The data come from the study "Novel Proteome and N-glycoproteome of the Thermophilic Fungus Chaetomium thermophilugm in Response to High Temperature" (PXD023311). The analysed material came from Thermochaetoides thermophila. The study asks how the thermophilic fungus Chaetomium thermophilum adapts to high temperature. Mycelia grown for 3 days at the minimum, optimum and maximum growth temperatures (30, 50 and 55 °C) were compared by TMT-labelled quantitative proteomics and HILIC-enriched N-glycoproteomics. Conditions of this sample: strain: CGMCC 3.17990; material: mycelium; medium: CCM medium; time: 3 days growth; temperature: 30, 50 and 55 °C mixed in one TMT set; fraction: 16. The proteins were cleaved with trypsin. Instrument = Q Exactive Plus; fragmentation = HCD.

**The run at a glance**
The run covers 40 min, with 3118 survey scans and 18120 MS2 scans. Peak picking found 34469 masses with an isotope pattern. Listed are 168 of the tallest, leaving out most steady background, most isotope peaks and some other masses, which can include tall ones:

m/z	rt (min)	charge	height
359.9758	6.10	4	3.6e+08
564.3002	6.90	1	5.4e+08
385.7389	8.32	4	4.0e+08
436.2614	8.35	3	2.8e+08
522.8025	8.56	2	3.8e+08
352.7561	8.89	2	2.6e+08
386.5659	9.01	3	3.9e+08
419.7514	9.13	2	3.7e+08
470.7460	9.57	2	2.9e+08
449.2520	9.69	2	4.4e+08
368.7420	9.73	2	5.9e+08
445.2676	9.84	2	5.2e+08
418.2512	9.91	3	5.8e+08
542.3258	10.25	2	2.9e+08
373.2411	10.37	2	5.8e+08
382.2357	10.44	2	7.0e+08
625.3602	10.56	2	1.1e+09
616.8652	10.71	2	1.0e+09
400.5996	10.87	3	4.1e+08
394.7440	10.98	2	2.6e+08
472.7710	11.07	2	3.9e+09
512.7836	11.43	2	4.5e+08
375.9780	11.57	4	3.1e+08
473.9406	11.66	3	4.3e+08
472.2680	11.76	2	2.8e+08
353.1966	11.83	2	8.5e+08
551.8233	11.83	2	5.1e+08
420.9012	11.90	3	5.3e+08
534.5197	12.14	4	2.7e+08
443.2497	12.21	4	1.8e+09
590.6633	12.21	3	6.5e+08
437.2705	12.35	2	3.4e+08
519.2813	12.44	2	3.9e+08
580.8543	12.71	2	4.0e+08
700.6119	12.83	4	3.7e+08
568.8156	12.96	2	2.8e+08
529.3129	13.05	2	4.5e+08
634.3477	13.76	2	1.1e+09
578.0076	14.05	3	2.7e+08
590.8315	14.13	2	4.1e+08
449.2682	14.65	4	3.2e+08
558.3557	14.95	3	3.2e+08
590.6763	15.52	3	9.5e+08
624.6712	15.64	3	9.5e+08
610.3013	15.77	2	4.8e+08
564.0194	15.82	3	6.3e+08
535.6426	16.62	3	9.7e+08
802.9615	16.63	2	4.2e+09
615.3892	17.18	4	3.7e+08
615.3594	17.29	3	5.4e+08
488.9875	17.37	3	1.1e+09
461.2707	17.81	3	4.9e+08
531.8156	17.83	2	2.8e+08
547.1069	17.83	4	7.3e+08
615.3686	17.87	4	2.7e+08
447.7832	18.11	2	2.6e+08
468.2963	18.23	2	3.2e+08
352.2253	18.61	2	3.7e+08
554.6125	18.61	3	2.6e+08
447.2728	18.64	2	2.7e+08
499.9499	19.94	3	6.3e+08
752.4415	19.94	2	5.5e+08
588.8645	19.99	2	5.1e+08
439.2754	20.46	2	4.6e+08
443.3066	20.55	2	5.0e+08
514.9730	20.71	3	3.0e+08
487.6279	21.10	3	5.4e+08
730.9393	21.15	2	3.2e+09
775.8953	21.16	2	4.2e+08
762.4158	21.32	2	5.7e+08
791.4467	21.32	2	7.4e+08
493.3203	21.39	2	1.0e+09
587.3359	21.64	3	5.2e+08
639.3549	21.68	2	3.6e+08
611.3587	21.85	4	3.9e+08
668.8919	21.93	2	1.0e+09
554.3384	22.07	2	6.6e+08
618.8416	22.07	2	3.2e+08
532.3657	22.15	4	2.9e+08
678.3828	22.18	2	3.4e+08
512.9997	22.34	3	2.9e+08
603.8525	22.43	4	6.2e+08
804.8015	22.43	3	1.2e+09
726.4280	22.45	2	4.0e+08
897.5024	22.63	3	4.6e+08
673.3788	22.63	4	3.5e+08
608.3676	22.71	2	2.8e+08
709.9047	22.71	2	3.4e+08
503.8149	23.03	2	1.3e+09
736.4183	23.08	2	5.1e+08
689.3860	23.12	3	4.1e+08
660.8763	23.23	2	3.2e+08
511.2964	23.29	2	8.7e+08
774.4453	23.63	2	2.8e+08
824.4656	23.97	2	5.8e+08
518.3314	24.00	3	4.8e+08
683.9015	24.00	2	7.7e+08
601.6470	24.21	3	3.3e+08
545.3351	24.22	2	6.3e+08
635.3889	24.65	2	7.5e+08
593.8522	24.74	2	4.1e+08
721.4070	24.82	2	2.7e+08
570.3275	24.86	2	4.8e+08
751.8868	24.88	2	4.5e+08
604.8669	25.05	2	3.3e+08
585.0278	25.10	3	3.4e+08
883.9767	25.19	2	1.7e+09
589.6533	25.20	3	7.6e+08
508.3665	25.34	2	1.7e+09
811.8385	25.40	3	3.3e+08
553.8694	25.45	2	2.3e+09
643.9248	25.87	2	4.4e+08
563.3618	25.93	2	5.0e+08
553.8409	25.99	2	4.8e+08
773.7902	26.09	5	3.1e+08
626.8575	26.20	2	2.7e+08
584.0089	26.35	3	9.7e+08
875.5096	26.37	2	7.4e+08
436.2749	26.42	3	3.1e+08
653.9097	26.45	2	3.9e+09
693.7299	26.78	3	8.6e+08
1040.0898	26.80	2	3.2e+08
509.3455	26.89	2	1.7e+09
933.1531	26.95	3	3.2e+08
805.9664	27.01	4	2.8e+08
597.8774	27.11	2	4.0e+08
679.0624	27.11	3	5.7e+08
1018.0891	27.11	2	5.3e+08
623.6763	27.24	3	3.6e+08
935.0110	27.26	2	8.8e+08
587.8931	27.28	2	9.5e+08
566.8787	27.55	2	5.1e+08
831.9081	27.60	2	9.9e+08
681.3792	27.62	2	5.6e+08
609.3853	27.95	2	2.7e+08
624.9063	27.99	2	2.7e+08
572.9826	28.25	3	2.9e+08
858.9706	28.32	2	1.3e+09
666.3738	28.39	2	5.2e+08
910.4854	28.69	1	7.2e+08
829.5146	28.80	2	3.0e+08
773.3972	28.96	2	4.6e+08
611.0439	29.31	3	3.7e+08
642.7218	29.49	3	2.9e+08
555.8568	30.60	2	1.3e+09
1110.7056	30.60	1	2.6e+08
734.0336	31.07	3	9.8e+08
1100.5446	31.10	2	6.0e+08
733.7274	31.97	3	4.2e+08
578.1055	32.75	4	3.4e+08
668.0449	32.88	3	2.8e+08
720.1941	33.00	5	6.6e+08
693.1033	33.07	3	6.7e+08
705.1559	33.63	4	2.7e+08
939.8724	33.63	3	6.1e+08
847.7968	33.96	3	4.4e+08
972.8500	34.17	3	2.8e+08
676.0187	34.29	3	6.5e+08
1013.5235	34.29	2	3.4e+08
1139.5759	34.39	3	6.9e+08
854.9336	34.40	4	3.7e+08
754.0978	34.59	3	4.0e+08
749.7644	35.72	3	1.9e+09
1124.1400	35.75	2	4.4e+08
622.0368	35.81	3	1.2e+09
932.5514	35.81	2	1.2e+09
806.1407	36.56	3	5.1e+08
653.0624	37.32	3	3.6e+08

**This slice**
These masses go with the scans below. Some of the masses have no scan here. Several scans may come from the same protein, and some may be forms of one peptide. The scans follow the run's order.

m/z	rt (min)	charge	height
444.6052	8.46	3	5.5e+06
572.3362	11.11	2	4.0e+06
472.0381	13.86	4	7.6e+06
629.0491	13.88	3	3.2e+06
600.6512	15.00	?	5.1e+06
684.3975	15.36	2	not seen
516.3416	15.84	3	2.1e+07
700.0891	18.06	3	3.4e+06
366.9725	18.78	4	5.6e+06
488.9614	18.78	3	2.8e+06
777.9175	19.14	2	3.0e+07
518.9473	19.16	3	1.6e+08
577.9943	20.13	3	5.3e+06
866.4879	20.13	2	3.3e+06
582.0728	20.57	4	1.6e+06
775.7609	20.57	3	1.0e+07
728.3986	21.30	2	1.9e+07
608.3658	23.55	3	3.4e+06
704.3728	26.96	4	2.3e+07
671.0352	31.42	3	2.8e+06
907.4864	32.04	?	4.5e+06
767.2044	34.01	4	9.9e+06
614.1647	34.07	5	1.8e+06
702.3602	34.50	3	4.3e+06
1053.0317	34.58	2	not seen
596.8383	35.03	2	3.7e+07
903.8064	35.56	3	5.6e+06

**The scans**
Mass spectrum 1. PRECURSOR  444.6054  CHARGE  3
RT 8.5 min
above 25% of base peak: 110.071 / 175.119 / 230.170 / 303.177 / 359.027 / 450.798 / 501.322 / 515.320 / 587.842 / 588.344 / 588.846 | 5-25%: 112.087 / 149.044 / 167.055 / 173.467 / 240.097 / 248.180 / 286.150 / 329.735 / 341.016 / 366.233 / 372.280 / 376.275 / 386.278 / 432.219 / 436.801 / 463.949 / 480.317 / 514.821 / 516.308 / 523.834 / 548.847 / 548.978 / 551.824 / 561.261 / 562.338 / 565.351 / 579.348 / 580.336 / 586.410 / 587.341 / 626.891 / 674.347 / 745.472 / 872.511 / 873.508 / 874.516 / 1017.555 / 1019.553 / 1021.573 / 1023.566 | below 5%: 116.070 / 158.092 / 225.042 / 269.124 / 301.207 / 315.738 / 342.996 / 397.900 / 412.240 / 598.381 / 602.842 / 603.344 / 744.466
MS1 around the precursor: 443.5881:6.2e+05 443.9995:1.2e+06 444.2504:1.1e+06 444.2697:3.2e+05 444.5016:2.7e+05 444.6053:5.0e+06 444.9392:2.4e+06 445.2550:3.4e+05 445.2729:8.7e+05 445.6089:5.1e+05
Fragment annotation: 175.119 y1+ +R; 303.177 y2+ +Q; 432.219 y3+ +E; 561.261 y4+ +E; 674.347 y5+ +I; 516.308 y6++ +K(+229.16); 301.207 b1+ +(+229.16)-A; 329.735 b2++ +K(+229.16); 386.278 b3++ +I; 450.798 b4++ +E; 515.320 b5++ +E; 579.348 b6++ +Q; 158.092 y1-NH3+; 286.150 y2-NH3+; 112.087 imm R-NH3; 230.170 cleaved tag
Possible identities:
- (+229.16)-AK(+229.16)IEEQR (99%)

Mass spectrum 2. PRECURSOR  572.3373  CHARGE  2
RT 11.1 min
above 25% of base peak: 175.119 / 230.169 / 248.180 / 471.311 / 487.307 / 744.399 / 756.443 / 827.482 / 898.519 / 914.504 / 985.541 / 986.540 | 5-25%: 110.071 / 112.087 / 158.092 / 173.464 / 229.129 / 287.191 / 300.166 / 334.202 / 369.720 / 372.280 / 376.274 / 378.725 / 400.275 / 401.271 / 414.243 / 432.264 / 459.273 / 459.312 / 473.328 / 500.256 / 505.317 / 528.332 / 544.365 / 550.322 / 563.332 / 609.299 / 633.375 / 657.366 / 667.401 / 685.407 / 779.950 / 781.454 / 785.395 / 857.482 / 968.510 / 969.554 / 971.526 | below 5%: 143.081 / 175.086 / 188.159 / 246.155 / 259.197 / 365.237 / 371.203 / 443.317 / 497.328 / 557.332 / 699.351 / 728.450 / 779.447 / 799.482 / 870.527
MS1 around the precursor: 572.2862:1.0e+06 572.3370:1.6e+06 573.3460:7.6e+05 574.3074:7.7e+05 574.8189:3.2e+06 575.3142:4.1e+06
Fragment annotation: 175.119 y1+ +R; 246.155 y2+ +A; 657.366 y7+; 744.399 y8+ +S; 857.482 y9+ +I; 287.191 b1+ +(+229.16)-G; 400.275 b2+ +I; 487.307 b3+ +S; 685.407 b5+ +PT; 756.443 b6+ +A; 827.482 b7+ +A; 898.519 b8+ +A; 969.554 b9+ +A; 158.092 y1-NH3+; 229.129 y2-NH3+; 300.166 y3-NH3+; 371.203 y4-NH3+; 667.401 b5-H2O+; 259.197 a1+; 372.280 a2+; 459.312 a3+; 728.450 a6+; 799.482 a7+; 870.527 a8+; 563.332 precursor-H2O++; 143.081 AA internal; 112.087 imm R-NH3; 230.169 cleaved tag
Possible identities:
- (+229.16)-GISPTAAAAR (99%)

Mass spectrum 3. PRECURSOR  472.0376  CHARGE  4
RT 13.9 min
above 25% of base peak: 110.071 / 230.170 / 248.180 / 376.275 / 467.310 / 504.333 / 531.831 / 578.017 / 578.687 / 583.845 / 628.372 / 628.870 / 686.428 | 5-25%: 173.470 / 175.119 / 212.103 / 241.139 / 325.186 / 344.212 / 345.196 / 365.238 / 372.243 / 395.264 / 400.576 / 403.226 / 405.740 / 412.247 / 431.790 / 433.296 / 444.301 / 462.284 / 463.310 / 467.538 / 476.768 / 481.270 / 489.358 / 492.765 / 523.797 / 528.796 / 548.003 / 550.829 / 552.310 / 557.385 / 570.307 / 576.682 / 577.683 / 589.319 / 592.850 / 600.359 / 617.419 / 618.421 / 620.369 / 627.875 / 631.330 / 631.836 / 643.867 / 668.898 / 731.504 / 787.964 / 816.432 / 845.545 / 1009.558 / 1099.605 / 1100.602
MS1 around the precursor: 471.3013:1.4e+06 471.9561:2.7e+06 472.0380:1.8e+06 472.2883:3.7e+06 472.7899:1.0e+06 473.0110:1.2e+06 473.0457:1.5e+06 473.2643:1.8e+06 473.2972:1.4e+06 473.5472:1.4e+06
Fragment annotation: 376.275 y1+ +K(+229.16); 431.790 y3++ +EK(+229.16); 467.310 y4++ +A; 531.831 y5++ +E; 600.359 y6++ +H; 400.576 y6+++; 444.301 b2+ +(+229.16)-LT; 557.385 b3+ +I; 686.428 b4+ +E; 412.247 b5++ +H; 476.768 b6++ +E; 845.545 y3-NH3+; 467.538 precursor-H2O++++; 110.071 imm H; 230.170 cleaved tag
Possible identities:
- (+229.16)-LTIEHEAEK(+229.16)K(+229.16) (99%)

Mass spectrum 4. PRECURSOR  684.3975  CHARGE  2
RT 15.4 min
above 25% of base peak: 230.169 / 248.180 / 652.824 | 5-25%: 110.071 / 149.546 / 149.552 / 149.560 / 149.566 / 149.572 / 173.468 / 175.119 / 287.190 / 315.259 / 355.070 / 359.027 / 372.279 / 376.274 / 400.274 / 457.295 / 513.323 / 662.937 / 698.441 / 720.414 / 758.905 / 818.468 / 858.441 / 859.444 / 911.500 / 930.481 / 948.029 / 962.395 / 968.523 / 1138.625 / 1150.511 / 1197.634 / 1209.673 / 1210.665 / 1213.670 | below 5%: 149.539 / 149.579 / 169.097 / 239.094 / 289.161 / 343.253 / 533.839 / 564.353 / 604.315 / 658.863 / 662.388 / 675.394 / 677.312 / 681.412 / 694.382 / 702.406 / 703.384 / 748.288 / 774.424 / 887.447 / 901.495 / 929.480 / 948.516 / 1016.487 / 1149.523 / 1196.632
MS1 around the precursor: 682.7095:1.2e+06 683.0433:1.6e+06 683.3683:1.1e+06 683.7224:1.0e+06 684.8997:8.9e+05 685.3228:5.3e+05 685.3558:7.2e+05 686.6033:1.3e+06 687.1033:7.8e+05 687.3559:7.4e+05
Fragment annotation: 376.274 y1+ +K(+229.16); 564.353 y3+ +ST; 911.500 y6+ +PSY; 968.523 y7+ +G; 287.190 b1+ +(+229.16)-G; 400.274 b2+ +I; 457.295 b3+ +G; 372.279 a2+; 675.394 precursor-H2O++; 230.169 cleaved tag
Possible identities:
- (+229.16)-GIGPSYSTK(+229.16) (90%)

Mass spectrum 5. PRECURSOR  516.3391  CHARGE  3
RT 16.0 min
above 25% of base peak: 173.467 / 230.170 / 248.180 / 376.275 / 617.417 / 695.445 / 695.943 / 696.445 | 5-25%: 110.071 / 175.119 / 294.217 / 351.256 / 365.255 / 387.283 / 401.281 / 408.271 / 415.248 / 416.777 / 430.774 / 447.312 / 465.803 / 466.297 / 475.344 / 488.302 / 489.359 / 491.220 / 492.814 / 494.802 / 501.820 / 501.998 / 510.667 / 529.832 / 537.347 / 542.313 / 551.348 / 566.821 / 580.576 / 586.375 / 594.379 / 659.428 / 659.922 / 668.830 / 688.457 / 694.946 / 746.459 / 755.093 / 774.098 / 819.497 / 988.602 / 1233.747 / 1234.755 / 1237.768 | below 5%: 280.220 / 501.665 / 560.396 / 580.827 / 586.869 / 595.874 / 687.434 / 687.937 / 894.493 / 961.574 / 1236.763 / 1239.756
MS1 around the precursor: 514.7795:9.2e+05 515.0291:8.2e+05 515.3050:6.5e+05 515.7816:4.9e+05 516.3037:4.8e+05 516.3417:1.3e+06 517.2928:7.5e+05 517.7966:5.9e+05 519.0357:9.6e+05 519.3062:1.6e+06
Fragment annotation: 376.275 y1+ +K(+229.16); 489.359 y2+ +I; 617.417 y3+ +Q; 746.459 y4+ +E; 294.217 b1++ +(+229.16)-K(+229.16); 401.281 b3++ +TL; 465.803 b4++ +E; 529.832 b5++ +Q; 586.375 b6++ +I; 510.667 precursor-NH3+++; 230.170 cleaved tag
Possible identities:
- (+229.16)-K(+229.16)TLEQIK(+229.16) (98%)

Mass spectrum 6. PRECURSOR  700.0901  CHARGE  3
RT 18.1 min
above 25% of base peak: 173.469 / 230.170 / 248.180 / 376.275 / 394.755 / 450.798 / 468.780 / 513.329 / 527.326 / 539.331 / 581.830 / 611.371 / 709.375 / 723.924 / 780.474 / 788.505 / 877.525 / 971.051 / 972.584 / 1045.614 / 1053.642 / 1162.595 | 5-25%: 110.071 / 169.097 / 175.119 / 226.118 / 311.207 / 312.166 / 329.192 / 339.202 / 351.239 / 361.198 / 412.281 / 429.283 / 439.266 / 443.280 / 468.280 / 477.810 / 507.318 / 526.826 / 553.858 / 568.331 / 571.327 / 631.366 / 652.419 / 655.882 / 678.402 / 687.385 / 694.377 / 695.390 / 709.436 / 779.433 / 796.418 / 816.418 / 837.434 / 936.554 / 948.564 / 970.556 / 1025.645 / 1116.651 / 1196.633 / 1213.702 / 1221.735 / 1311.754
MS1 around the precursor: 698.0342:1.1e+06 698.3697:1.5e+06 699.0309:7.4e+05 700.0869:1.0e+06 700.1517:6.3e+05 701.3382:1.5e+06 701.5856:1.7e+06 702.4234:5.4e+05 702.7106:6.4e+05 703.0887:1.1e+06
Fragment annotation: 175.119 y1+ +R; 329.192 y3+ +PG; 539.331 y5+ +PL; 652.419 y6+ +I; 709.436 y7+ +G; 780.474 y8+ +A; 877.525 y9+ +P; 439.266 y9++; 948.564 y10+ +A; 1045.614 y11+ +P; 1116.651 y12+ +A; 1213.702 y13+ +P; 655.882 y14++ +P; 351.239 b2++ +(+229.16)-NK(+229.16); 788.505 b3+ +S; 394.755 b3++; 443.280 b4++ +P; 1053.642 b6+ +PA; 527.326 b6++; 1221.735 b8+ +PA; 611.371 b8++; 723.924 b11++ +PAG; 312.166 y3-NH3+; 1025.645 a6+; 169.097 PA internal; 226.118 PAG internal; 339.202 PAGI internal; 230.170 cleaved tag
Possible identities:
- (+229.16)-NK(+229.16)SPPAPAPAGIPLPGR (99%)

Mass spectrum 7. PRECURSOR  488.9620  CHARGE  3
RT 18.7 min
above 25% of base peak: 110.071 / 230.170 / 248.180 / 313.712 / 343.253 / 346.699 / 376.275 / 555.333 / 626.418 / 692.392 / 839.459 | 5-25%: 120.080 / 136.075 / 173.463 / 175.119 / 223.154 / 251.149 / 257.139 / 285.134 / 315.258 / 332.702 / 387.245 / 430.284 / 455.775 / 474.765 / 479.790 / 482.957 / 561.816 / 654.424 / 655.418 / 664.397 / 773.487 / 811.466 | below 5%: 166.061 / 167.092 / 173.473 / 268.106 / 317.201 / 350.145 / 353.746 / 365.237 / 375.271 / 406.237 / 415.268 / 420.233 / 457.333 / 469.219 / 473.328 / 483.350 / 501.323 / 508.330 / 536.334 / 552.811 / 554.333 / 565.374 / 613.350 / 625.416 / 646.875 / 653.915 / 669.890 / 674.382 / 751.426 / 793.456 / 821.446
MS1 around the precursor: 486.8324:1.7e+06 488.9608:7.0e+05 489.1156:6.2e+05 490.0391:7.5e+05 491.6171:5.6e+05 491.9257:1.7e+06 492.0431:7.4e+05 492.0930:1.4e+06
Fragment annotation: 376.275 y1+ +K(+229.16); 626.418 y3+ +HL; 313.712 y3++; 773.487 y4+ +F; 387.245 y4++; 455.775 y5++ +H; 561.816 y7++ +PD; 343.253 b1+ +(+229.16)-L; 555.333 b3+ +PD; 692.392 b4+ +H; 346.699 b4++; 839.459 b5+ +F; 420.233 b5++; 552.811 y7-H2O++; 674.382 b4-H2O+; 821.446 b5-H2O+; 315.258 a1+; 664.397 a4+; 811.466 a5+; 482.957 precursor-H2O+++; 223.154 HL-CO internal; 251.149 HL internal; 257.139 HF-CO internal; 285.134 HF internal; 350.145 PDH internal; 110.071 imm H; 120.080 imm F; 230.170 cleaved tag
Possible identities:
- (+229.16)-LPDHFHLK(+229.16) (98%)

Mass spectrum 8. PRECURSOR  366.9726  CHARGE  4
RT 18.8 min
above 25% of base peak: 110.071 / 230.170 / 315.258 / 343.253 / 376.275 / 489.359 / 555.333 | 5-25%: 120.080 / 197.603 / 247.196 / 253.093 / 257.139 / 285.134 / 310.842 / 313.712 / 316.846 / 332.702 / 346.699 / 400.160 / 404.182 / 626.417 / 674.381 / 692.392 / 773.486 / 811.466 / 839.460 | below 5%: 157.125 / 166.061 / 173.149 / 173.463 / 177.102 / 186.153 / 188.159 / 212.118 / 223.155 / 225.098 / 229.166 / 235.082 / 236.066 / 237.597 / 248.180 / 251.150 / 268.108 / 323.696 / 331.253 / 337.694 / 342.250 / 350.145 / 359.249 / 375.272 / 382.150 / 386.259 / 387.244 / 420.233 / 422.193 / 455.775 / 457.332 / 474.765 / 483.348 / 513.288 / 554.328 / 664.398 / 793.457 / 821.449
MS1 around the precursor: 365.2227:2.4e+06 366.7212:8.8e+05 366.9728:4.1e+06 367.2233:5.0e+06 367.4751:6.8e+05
Same neutral mass as scan 7, in a different charge state and at about the same time. Shared peaks include scan 7's b5+, b5++, y1+, y3+, y3++, y4+, y4++ and y5++.
Fragment annotation: 376.275 y1+ +K(+229.16); 489.359 y2+ +L; 626.417 y3+ +H; 313.712 y3++; 773.486 y4+ +F; 387.244 y4++; 455.775 y5++ +H; 513.288 y6++ +D; 343.253 b1+ +(+229.16)-L; 555.333 b3+ +PD; 692.392 b4+ +H; 346.699 b4++; 839.460 b5+ +F; 420.233 b5++; 359.249 y1-NH3+; 674.381 b4-H2O+; 337.694 b4-H2O++; 821.449 b5-H2O+; 315.258 a1+; 664.398 a4+; 811.466 a5+; 223.155 HL-CO internal; 225.098 DH-CO internal; 251.150 HL internal; 253.093 DH internal; 257.139 HF-CO internal; 285.134 HF internal; 350.145 PDH internal; 400.160 DHF internal; 422.193 HFH internal; 110.071 imm H; 120.080 imm F; 230.170 cleaved tag
Possible identities:
- (+229.16)-LPDHFHLK(+229.16) (99%)

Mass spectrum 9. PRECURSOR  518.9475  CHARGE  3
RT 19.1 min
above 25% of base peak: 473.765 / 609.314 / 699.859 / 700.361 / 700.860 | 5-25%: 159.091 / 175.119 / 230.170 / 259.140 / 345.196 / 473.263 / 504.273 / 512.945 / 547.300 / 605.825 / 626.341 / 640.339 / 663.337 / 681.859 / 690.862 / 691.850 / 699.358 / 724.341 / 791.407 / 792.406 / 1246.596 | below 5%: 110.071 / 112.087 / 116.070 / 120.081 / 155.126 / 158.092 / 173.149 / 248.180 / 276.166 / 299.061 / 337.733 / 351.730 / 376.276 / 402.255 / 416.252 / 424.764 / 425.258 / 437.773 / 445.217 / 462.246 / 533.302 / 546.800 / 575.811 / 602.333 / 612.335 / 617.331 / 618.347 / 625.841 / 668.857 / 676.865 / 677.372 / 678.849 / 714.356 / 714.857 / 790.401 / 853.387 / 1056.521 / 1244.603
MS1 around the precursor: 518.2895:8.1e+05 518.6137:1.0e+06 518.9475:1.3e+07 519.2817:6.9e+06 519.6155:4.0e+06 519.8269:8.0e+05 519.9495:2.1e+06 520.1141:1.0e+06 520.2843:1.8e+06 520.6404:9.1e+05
Fragment annotation: 175.119 y1+ +R; 276.166 y2+ +T; 462.246 y3+ +W; 609.314 y4+ +F; 724.341 y5+ +D; 853.387 y6+ +E; 605.825 y7++ +K(+229.16); 345.196 b1+ +(+229.16)-D; 351.730 b2++ +K(+229.16); 416.252 b3++ +E; 473.765 b4++ +D; 547.300 b5++ +F; 640.339 b6++ +W; 690.862 b7++ +T; 158.092 y1-NH3+; 259.140 y2-NH3+; 445.217 y3-NH3+; 681.859 b7-H2O++; 512.945 precursor-H2O+++; 602.333 K(+229.16)ED internal; 112.087 imm R-NH3; 120.081 imm F; 159.091 imm W; 230.170 cleaved tag
Possible identities:
- (+229.16)-DK(+229.16)EDFWTR (99%)

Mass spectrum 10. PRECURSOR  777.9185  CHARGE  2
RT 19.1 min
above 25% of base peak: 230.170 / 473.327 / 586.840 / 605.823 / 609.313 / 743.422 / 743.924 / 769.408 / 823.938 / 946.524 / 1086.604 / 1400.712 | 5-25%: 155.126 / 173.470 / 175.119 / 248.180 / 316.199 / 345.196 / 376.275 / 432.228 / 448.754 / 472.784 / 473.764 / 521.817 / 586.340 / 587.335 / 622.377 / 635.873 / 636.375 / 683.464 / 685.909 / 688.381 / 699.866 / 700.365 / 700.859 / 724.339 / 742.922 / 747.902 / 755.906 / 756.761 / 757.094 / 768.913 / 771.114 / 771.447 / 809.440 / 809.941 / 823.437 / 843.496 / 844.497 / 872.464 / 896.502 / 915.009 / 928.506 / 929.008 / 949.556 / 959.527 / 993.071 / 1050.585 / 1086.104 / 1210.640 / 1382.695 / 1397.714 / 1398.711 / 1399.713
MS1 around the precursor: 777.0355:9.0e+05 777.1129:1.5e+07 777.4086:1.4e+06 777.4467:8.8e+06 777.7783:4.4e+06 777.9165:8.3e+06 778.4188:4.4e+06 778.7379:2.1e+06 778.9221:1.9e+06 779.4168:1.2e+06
The same neutral mass as scan 9, in a different charge state and at about the same time. Recurring here: that scan's b1+, b4++, y1+, y4+, y5+ and y7++.
Fragment annotation: 175.119 y1+ +R; 609.313 y4+ +FWT; 724.339 y5+ +D; 1210.640 y7+ +K(+229.16)E; 605.823 y7++; 345.196 b1+ +(+229.16)-D; 946.524 b4+ +K(+229.16)ED; 473.764 b4++; 928.506 b4-H2O+; 768.913 precursor-H2O++; 769.408 precursor-NH3++; 230.170 cleaved tag
Possible identities:
- (+229.16)-DK(+229.16)EDFWTR (95%)

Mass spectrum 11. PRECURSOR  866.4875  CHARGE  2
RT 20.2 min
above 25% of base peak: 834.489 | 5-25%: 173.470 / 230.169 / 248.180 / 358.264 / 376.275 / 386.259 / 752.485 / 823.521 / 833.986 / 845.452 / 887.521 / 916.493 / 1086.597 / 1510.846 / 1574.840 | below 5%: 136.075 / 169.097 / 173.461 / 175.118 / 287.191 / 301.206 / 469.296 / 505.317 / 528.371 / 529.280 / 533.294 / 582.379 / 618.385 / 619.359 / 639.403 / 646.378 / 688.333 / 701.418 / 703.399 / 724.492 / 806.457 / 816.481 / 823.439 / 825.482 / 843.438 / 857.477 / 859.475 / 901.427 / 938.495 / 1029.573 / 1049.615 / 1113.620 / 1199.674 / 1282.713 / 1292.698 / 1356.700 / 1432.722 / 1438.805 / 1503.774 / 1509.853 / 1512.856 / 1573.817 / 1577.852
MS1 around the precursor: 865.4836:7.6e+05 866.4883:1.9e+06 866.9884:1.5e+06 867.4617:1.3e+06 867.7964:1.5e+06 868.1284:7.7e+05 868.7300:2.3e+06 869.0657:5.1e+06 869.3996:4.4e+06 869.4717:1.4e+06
Fragment annotation: 376.275 y1+ +K(+229.16); 505.317 y2+ +E; 619.359 y3+ +N; 845.452 y5+ +PE; 916.493 y6+ +A; 1029.573 y7+ +I; 1086.597 y8+ +G; 1199.674 y9+ +I; 287.191 b1+ +(+229.16)-G; 386.259 b2+ +V; 533.294 b3+ +M(+15.99); 646.378 b4+ +I; 703.399 b5+ +G; 816.481 b6+ +I; 887.521 b7+ +A; 1113.620 b9+ +PE; 1356.700 b11+ +NE; 1282.713 y10-CH4SO+; 469.296 b3-CH4SO+; 582.379 b4-CH4SO+; 639.403 b5-CH4SO+; 752.485 b6-CH4SO+; 823.521 b7-CH4SO+; 1049.615 b9-CH4SO+; 1292.698 b11-CH4SO+; 358.264 a2+; 618.385 a4+; 834.489 precursor-CH4SO++; 857.477 precursor-H2O++; 230.169 cleaved tag
Possible identities:
- (+229.16)-GVM(+15.99)IGIAPENEK(+229.16) (99%)

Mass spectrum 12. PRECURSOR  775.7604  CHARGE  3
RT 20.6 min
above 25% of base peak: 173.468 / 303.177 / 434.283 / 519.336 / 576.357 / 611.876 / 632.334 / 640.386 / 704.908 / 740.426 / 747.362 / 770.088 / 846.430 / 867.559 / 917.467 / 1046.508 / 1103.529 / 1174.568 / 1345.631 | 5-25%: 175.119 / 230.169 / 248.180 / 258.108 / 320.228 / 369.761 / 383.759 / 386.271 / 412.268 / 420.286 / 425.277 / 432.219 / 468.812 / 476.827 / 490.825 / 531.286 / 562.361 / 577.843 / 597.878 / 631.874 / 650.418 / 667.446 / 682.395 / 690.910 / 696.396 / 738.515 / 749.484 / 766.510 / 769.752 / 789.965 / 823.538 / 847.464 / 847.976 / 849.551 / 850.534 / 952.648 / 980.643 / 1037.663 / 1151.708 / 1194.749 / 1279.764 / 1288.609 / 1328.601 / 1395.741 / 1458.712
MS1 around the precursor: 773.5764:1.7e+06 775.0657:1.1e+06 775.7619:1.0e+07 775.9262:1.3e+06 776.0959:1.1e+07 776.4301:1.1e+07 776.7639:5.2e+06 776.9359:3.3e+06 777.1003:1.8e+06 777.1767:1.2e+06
Fragment annotation: 175.119 y1+ +R; 303.177 y2+ +Q; 432.219 y3+ +E; 531.286 y4+ +V; 632.334 y5+ +T; 747.362 y6+ +D; 846.430 y7+ +V; 917.467 y8+ +A; 1046.508 y9+ +E; 1103.529 y10+ +G; 1174.568 y11+ +A; 1288.609 y12+ +N; 1345.631 y13+ +G; 1458.712 y14+ +I; 386.271 b1+ +(+229.16)-R; 667.446 b4+ +PAI; 766.510 b5+ +V; 383.759 b5++; 867.559 b6+ +T; 434.283 b6++; 980.643 b7+ +I; 490.825 b7++; 1037.663 b8+ +G; 519.336 b8++; 1151.708 b9+ +N; 576.357 b9++; 611.876 b10++ +A; 1279.764 b11+ +G; 640.386 b11++; 704.908 b12++ +E; 740.426 b13++ +A; 789.965 b14++ +V; 1328.601 y13-NH3+; 650.418 b4-NH3+; 749.484 b5-NH3+; 849.551 b6-H2O+; 850.534 b6-NH3+; 425.277 b6-H2O++; 631.874 b11-NH3++; 696.396 b12-NH3++; 738.515 a5+; 952.648 a7+; 769.752 precursor-H2O+++; 770.088 precursor-NH3+++; 258.108 EQ internal; 230.169 cleaved tag
Possible identities:
- (+229.16)-RPAIVTIGNAGEAVDTVEQR (99%)

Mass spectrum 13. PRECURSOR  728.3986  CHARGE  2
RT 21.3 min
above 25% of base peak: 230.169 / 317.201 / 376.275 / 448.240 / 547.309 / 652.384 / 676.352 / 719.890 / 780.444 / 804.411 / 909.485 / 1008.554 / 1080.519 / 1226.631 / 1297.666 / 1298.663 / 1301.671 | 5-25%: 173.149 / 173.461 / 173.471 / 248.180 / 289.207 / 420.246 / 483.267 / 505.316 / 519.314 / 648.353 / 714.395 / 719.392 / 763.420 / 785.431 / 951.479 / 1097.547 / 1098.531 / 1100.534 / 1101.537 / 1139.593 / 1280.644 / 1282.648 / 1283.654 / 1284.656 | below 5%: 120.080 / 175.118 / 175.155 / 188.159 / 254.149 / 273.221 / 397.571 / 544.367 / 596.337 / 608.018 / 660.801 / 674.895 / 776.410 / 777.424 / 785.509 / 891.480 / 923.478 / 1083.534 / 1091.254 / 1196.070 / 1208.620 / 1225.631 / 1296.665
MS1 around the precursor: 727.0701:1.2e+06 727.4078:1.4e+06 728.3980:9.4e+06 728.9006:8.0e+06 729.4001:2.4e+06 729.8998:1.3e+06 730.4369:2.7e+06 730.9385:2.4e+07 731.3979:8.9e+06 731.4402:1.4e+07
Fragment annotation: 376.275 y1+ +K(+229.16); 505.316 y2+ +E; 652.384 y3+ +F; 780.444 y4+ +Q; 909.485 y5+ +E; 1008.554 y6+ +V; 1139.593 y7+ +M; 317.201 b1+ +(+229.16)-S; 448.240 b2+ +M; 547.309 b3+ +V; 676.352 b4+ +E; 804.411 b5+ +Q; 951.479 b6+ +F; 1080.519 b7+ +E; 763.420 y4-NH3+; 891.480 y5-H2O+; 289.207 a1+; 420.246 a2+; 519.314 a3+; 648.353 a4+; 776.410 a5+; 923.478 a6+; 719.392 precursor-H2O++; 719.890 precursor-NH3++; 120.080 imm F; 230.169 cleaved tag
Possible identities:
- (+229.16)-SMVEQFEK(+229.16) (99%)
Probable second peptide in the scan: (+229.16)-STAPGAAPVVPDEYLPPNR (3+), giving 175.118 y1+; 483.267 y4+; 714.395 b6+; 785.431 b7+; 1100.534 y9+; 1298.663 y11+

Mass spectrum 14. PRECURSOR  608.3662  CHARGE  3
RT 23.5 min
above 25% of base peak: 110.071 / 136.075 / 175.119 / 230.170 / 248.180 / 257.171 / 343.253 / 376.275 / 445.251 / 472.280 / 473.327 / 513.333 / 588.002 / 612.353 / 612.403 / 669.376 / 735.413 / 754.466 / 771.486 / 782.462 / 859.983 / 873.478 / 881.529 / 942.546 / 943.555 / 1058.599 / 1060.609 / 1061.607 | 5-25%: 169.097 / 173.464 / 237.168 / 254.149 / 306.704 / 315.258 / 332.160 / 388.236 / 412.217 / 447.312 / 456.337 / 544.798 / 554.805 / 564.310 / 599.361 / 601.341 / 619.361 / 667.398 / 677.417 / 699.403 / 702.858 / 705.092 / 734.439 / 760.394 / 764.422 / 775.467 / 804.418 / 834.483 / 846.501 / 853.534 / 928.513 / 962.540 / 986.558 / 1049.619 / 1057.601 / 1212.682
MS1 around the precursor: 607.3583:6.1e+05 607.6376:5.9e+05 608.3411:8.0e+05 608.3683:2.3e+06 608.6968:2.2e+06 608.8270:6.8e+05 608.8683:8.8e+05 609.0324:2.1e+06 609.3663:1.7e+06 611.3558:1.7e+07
Fragment annotation: 376.275 y1+ +K(+229.16); 513.333 y2+ +H; 257.171 y2++; 612.403 y3+ +V; 306.704 y3++; 775.467 y4+ +Y; 388.236 y4++; 846.501 y5+ +A; 943.555 y6+ +P; 472.280 y6++; 343.253 b1+ +(+229.16)-L; 315.258 a1+; 332.160 PAY internal; 110.071 imm H; 136.075 imm Y; 230.170 cleaved tag
Possible identities:
- (+229.16)-LGPNGLVPAYVHK(+229.16) (99%)

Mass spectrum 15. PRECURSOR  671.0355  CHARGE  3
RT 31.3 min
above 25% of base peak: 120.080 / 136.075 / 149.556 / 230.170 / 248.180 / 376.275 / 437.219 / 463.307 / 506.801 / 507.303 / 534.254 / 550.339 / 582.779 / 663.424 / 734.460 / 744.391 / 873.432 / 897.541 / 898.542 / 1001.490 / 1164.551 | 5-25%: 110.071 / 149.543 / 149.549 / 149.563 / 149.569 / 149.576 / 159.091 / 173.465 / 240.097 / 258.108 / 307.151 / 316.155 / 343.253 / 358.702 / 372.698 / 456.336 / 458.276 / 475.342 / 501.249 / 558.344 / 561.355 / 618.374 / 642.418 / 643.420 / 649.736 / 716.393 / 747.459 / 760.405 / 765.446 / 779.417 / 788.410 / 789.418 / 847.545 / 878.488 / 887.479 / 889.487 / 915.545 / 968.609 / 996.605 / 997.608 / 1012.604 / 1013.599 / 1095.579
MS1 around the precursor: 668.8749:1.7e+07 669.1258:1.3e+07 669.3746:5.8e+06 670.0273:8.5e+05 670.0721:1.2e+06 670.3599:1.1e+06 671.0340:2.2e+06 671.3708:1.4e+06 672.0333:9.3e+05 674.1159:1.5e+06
Fragment annotation: 376.275 y1+ +K(+229.16); 463.307 y2+ +S; 550.339 y3+ +S; 663.424 y4+ +L; 734.460 y5+ +A; 847.545 y6+ +L; 534.254 b3+ +(+229.16)-GC(+57.02)S; 744.391 b5+ +PI; 873.432 b6+ +E; 1001.490 b7+ +Q; 1164.551 b8+ +Y; 716.393 a5+; 240.097 EQ-H2O internal; 258.108 EQ internal; 136.075 imm Y; 230.170 cleaved tag
Possible identities:
- (+229.16)-GC(+57.02)SPIEQYLALSSK(+229.16) (99%)

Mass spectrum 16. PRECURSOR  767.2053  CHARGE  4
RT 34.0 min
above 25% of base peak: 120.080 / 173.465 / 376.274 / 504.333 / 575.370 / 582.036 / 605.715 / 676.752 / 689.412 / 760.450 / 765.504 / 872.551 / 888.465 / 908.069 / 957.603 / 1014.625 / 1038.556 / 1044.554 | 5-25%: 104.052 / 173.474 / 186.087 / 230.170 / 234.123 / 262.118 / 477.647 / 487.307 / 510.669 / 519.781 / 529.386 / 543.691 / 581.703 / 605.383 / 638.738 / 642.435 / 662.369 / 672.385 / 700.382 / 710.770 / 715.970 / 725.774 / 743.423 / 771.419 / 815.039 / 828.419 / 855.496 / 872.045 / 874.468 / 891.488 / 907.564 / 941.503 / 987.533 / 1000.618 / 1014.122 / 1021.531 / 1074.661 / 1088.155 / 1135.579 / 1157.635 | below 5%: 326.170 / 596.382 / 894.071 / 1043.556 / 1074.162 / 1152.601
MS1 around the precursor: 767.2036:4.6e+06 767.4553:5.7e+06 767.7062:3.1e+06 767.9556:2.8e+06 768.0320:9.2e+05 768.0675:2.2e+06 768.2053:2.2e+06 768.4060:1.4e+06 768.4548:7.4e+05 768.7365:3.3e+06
Fragment annotation: 376.274 y1+ +K(+229.16); 504.333 y2+ +Q; 575.370 y3+ +A; 689.412 y4+ +N; 760.450 y5+ +A; 891.488 y6+ +M; 1038.556 y7+ +F; 519.781 y7++; 1152.601 y8+ +N; 529.386 b3++ +(+229.16)-K(+229.16)K(+229.16)L; 642.435 b5++ +PE; 715.970 b6++ +F; 477.647 b6+++; 765.504 b7++ +V; 510.669 b7+++; 815.039 b8++ +V; 543.691 b8+++; 872.551 b9++ +D; 582.036 b9+++; 908.069 b10++ +A; 605.715 b10+++; 957.603 b11++ +V; 638.738 b11+++; 1014.625 b12++ +N; 676.752 b12+++; 1088.155 b13++ +F; 725.774 b13+++; 487.307 y2-NH3+; 672.385 y4-NH3+; 743.423 y5-NH3+; 874.468 y6-NH3+; 1021.531 y7-NH3+; 1135.579 y8-NH3+; 186.087 AN internal; 234.123 NF-CO internal; 262.118 NF internal; 104.052 imm M; 120.080 imm F; 230.170 cleaved tag
Possible identities:
- (+229.16)-K(+229.16)K(+229.16)LPEFVVDAVNFMANAQK(+229.16) (99%)

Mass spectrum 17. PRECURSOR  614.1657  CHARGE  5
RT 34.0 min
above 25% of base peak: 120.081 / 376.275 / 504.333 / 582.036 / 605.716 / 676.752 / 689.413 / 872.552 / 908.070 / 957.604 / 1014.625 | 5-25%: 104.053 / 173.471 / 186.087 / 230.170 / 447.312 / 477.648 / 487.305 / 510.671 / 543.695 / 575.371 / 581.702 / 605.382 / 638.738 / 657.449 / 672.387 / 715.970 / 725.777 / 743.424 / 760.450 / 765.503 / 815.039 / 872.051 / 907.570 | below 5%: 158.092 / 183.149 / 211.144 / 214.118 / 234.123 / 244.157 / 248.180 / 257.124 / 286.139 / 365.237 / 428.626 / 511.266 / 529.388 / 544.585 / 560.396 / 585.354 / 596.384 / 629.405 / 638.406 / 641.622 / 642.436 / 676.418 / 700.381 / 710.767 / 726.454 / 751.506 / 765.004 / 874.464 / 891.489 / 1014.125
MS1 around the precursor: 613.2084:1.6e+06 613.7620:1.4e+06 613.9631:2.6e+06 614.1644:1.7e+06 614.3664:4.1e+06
Fragment annotation: 376.275 y1+ +K(+229.16); 504.333 y2+ +Q; 575.371 y3+ +A; 689.413 y4+ +N; 760.450 y5+ +A; 891.489 y6+ +M; 529.388 b3++ +(+229.16)-K(+229.16)K(+229.16)L; 642.436 b5++ +PE; 428.626 b5+++; 715.970 b6++ +F; 477.648 b6+++; 765.503 b7++ +V; 510.671 b7+++; 815.039 b8++ +V; 543.695 b8+++; 872.552 b9++ +D; 582.036 b9+++; 908.070 b10++ +A; 605.716 b10+++; 957.604 b11++ +V; 638.738 b11+++; 1014.625 b12++ +N; 676.752 b12+++; 725.777 b13+++ +F; 487.305 y2-NH3+; 244.157 y2-NH3++; 672.387 y4-NH3+; 743.424 y5-NH3+; 874.464 y6-NH3+; 511.266 y7-NH3++; 158.092 AN-CO internal; 183.149 LP-CO internal; 186.087 AN internal; 211.144 LP internal; 214.118 VN internal; 257.124 ANA internal; 286.139 VDA internal; 104.053 imm M; 120.081 imm F; 230.170 cleaved tag
Possible identities:
- (+229.16)-K(+229.16)K(+229.16)LPEFVVDAVNFMANAQK(+229.16) with an M+1 precursor (99%)

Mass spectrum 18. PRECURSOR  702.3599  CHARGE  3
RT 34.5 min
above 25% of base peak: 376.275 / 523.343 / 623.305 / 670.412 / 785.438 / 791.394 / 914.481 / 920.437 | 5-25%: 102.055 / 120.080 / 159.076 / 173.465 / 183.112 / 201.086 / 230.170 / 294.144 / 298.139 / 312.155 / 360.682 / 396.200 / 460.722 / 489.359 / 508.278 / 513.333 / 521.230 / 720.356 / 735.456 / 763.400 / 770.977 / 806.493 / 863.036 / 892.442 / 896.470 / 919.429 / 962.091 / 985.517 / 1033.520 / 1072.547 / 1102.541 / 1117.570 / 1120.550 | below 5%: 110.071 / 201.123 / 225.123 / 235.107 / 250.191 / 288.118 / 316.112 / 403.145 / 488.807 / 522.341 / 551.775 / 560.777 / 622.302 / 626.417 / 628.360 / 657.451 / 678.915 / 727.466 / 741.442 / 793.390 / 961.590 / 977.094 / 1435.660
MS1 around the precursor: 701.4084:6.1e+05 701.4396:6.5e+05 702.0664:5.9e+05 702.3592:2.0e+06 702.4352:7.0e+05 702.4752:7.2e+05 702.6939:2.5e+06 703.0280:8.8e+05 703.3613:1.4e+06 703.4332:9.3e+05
Fragment annotation: 376.275 y1+ +K(+229.16); 523.343 y2+ +F; 670.412 y3+ +F; 785.438 y4+ +D; 914.481 y5+ +E; 985.517 y6+ +A; 1072.547 y7+ +S; 508.278 b2+ +(+229.16)-FM; 623.305 b3+ +D; 720.356 b4+ +P; 791.394 b5+ +A; 920.437 b6+ +E; 1033.520 b7+ +L; 1120.550 b8+ +S; 1435.660 b11+ +AED; 896.470 y5-H2O+; 1102.541 b8-H2O+; 763.400 a5+; 892.442 a6+; 159.076 SA internal; 183.112 LS-H2O internal; 201.086 AE internal; 201.123 LS internal; 288.118 SAE internal; 298.139 PAE internal; 316.112 AED internal; 403.145 SAED internal; 102.055 imm E; 120.080 imm F; 230.170 cleaved tag
Possible identities:
- (+229.16)-FMDPAELSAEDFFK(+229.16) (99%)

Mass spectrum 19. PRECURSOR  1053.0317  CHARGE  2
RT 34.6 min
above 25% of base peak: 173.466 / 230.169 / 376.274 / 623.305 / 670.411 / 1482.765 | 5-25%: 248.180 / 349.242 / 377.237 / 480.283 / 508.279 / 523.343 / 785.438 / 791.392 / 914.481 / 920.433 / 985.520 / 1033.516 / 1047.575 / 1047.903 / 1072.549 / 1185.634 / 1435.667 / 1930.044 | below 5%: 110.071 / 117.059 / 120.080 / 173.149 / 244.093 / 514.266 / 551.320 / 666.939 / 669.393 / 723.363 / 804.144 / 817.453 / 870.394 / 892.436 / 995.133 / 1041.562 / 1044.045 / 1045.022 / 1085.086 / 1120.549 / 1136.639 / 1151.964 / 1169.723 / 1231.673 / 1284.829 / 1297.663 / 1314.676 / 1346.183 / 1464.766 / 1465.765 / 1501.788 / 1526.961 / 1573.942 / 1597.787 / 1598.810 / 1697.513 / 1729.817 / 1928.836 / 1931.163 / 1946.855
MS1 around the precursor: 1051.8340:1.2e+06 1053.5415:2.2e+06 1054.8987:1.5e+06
The same neutral mass as scan 18, at another charge and at about the same time. The peaks in common include that scan's b11+, y1+, y2+, y3+, y4+, y5+, y6+ and y7+.
Fragment annotation: 376.274 y1+ +K(+229.16); 523.343 y2+ +F; 670.411 y3+ +F; 785.438 y4+ +D; 914.481 y5+ +E; 985.520 y6+ +A; 1072.549 y7+ +S; 1185.634 y8+ +L; 1314.676 y9+ +E; 1482.765 y11+ +PA; 1597.787 y12+ +D; 377.237 b1+ +(+229.16)-F; 508.279 b2+ +M; 623.305 b3+ +D; 791.392 b5+ +PA; 920.433 b6+ +E; 1033.516 b7+ +L; 1120.549 b8+ +S; 1435.667 b11+ +AED; 1729.817 b13+ +FF; 1297.663 y9-NH3+; 1464.766 y11-H2O+; 349.242 a1+; 480.283 a2+; 892.436 a6+; 120.080 imm F; 230.169 cleaved tag; 1465.765 y11-H2O+ iso1
Possible identities:
- (+229.16)-FMDPAELSAEDFFK(+229.16) (99%)

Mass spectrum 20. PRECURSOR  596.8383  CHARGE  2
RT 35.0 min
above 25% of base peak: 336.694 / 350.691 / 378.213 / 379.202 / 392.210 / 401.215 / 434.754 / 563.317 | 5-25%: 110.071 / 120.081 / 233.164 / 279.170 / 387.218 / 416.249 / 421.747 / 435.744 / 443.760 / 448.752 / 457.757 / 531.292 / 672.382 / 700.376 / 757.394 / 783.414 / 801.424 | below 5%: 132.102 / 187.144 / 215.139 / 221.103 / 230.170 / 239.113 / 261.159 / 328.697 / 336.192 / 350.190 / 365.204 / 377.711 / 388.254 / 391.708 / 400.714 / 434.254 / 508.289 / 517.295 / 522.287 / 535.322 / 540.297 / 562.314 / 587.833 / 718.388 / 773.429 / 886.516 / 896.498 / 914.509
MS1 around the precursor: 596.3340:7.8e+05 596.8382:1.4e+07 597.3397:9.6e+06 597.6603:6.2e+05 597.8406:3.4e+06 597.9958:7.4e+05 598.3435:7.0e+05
Fragment annotation: 132.102 y1+ +I; 279.170 y2+ +F; 416.249 b1+ +(+229.16)-W; 563.317 b2+ +F; 700.376 b3+ +H; 801.424 b4+ +T; 401.215 b4++; 914.509 b5+ +L; 457.757 b5++; 531.292 b6++ +F; 261.159 y2-H2O+; 783.414 b4-H2O+; 392.210 b4-H2O++; 896.498 b5-H2O+; 448.752 b5-H2O++; 522.287 b6-H2O++; 388.254 a1+; 535.322 a2+; 672.382 a3+; 773.429 a4+; 886.516 a5+; 587.833 precursor-H2O++; 187.144 TL-CO internal; 215.139 TL internal; 221.103 HT-H2O internal; 239.113 HT internal; 110.071 imm H; 120.081 imm F; 230.170 cleaved tag
Possible identities:
- (+229.16)-WFHTLFI (99%)

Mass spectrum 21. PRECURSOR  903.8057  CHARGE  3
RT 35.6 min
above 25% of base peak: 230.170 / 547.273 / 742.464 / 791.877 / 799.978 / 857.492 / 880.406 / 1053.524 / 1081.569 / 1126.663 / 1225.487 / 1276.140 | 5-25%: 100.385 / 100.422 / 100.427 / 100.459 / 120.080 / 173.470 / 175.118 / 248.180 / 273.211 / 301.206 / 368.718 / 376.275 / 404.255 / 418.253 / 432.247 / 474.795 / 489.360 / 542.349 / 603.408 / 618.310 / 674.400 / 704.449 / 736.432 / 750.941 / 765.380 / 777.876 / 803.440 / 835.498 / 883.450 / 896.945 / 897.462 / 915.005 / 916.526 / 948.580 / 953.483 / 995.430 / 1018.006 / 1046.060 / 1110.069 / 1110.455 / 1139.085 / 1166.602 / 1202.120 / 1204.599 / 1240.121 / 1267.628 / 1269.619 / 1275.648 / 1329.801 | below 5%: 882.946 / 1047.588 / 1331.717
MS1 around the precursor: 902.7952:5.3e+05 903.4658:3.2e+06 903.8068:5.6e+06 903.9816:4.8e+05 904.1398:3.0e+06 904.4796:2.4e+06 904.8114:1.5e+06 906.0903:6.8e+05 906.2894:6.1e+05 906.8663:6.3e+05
Fragment annotation: 175.118 y1+ +R; 674.400 y6+; 803.440 y7+ +E; 916.526 y8+ +I; 1126.663 y10+ +PL; 742.464 y11++ +K(+229.16); 799.978 y12++ +D; 857.492 y13++ +D; 915.005 y14++ +D; 1046.060 y16++ +FD; 1081.569 y17++ +A; 1139.085 y18++ +D; 1204.599 y19++ +M; 301.206 b1+ +(+229.16)-A; 432.247 b2+ +M; 547.273 b3+ +D; 618.310 b4+ +A; 765.380 b5+ +F; 880.406 b6+ +D; 995.430 b7+ +D; 1110.455 b8+ +D; 1225.487 b9+ +D; 791.877 b10++ +K(+229.16); 896.945 b12++ +PL; 953.483 b13++ +I; 1018.006 b14++ +E; 1053.524 b15++ +A; 1110.069 b16++ +L; 1166.602 b17++ +L; 1202.120 b18++ +A; 273.211 a1+; 404.255 a2+; 897.462 precursor-H2O+++; 120.080 imm F; 230.170 cleaved tag
Possible identities:
- (+229.16)-AMDAFDDDDK(+229.16)PLIEALLAMR with an M+1 precursor (99%)

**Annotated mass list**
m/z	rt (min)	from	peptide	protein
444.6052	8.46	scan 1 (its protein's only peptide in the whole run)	(+229.16)-AK(+229.16)IEEQR	Ribosomal protein S15-like protein (G0RYF8) (rests on one peptide)
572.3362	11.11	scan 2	(+229.16)-GISPTAAAAR	Putative cell fusion protein (G0S1S1)
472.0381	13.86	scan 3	(+229.16)-LTIEHEAEK(+229.16)K(+229.16)	Putative cell fusion protein (G0S1S1)
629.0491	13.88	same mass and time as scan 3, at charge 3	(+229.16)-LTIEHEAEK(+229.16)K(+229.16)	Putative cell fusion protein (G0S1S1)
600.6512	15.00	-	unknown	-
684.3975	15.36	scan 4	(+229.16)-GIGPSYSTK(+229.16)	Adenylosuccinate synthetase (G0S6I0)
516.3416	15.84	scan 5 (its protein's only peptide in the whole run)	(+229.16)-K(+229.16)TLEQIK(+229.16)	Uncharacterized protein (G0S4V1) (rests on one peptide)
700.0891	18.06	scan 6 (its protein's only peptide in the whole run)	(+229.16)-NK(+229.16)SPPAPAPAGIPLPGR	Putative GTPase-activating protein (G0SFI1) (rests on one peptide)
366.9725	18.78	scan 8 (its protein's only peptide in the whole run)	(+229.16)-LPDHFHLK(+229.16)	Uncharacterized protein (G0SHG1) (rests on one peptide)
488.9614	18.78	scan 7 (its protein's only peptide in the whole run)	(+229.16)-LPDHFHLK(+229.16)	Uncharacterized protein (G0SHG1) (rests on one peptide)
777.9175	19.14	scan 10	(+229.16)-DK(+229.16)EDFWTR	Amino acid permease/ SLC12A domain-containing protein (G0RZ58)
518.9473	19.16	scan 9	(+229.16)-DK(+229.16)EDFWTR	Amino acid permease/ SLC12A domain-containing protein (G0RZ58)
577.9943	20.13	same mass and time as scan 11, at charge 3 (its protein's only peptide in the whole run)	(+229.16)-GVM(+15.99)IGIAPENEK(+229.16)	N-acetyltransferase domain-containing protein (G0S9P8) (rests on one peptide)
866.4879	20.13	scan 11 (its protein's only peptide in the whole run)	(+229.16)-GVM(+15.99)IGIAPENEK(+229.16)	N-acetyltransferase domain-containing protein (G0S9P8) (rests on one peptide)
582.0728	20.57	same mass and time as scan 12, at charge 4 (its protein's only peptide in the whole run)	(+229.16)-RPAIVTIGNAGEAVDTVEQR	RNA helicase (G0SBQ7) (rests on one peptide)
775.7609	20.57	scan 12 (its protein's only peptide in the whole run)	(+229.16)-RPAIVTIGNAGEAVDTVEQR	RNA helicase (G0SBQ7) (rests on one peptide)
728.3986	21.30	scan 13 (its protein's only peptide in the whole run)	(+229.16)-SMVEQFEK(+229.16)	COP9 signalosome complex subunit 6 (G0S874) (rests on one peptide)
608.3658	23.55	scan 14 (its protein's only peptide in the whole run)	(+229.16)-LGPNGLVPAYVHK(+229.16)	Uncharacterized protein (G0S1G7) (rests on one peptide)
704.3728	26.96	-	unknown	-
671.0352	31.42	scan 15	(+229.16)-GC(+57.02)SPIEQYLALSSK(+229.16)	AP-2 complex subunit alpha (G0RY58)
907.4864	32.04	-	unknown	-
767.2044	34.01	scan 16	(+229.16)-K(+229.16)K(+229.16)LPEFVVDAVNFMANAQK(+229.16)	Adenylosuccinate synthetase (G0S6I0)
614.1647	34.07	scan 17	(+229.16)-K(+229.16)K(+229.16)LPEFVVDAVNFMANAQK(+229.16) with an M+1 precursor	Adenylosuccinate synthetase (G0S6I0)
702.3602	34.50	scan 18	(+229.16)-FMDPAELSAEDFFK(+229.16)	AP-2 complex subunit alpha (G0RY58)
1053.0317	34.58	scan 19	(+229.16)-FMDPAELSAEDFFK(+229.16)	AP-2 complex subunit alpha (G0RY58)
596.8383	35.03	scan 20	(+229.16)-WFHTLFI	Amino acid permease/ SLC12A domain-containing protein (G0RZ58)
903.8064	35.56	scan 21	(+229.16)-AMDAFDDDDK(+229.16)PLIEALLAMR with an M+1 precursor	Putative cell fusion protein (G0S1S1)

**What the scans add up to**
- Scans 2, 3 and 21: 3 peptides of Putative cell fusion protein (CTHT_0014600, G0S1S1, Chaetomium thermophilum). These scans cover residues 731-750, 839-848 and 1136-1145 of its 1512 residues.
- Scans 4, 16 and 17: 2 peptides of Adenylosuccinate synthetase (CTHT_0026290, G0S6I0, Chaetomium thermophilum). These scans cover residues 132-140 and 192-210 of its 423 residues.
- Scans 9, 10 and 20: 2 peptides of Amino acid permease/ SLC12A domain-containing protein (CTHT_0001790, G0RZ58, Chaetomium thermophilum). These scans cover residues 37-44 and 570-576 of its 576 residues.
- Scans 15, 18 and 19: 2 peptides of AP-2 complex subunit alpha (CTHT_0005520, G0RY58, Chaetomium thermophilum). These scans cover residues 520-533 and 835-848 of its 985 residues.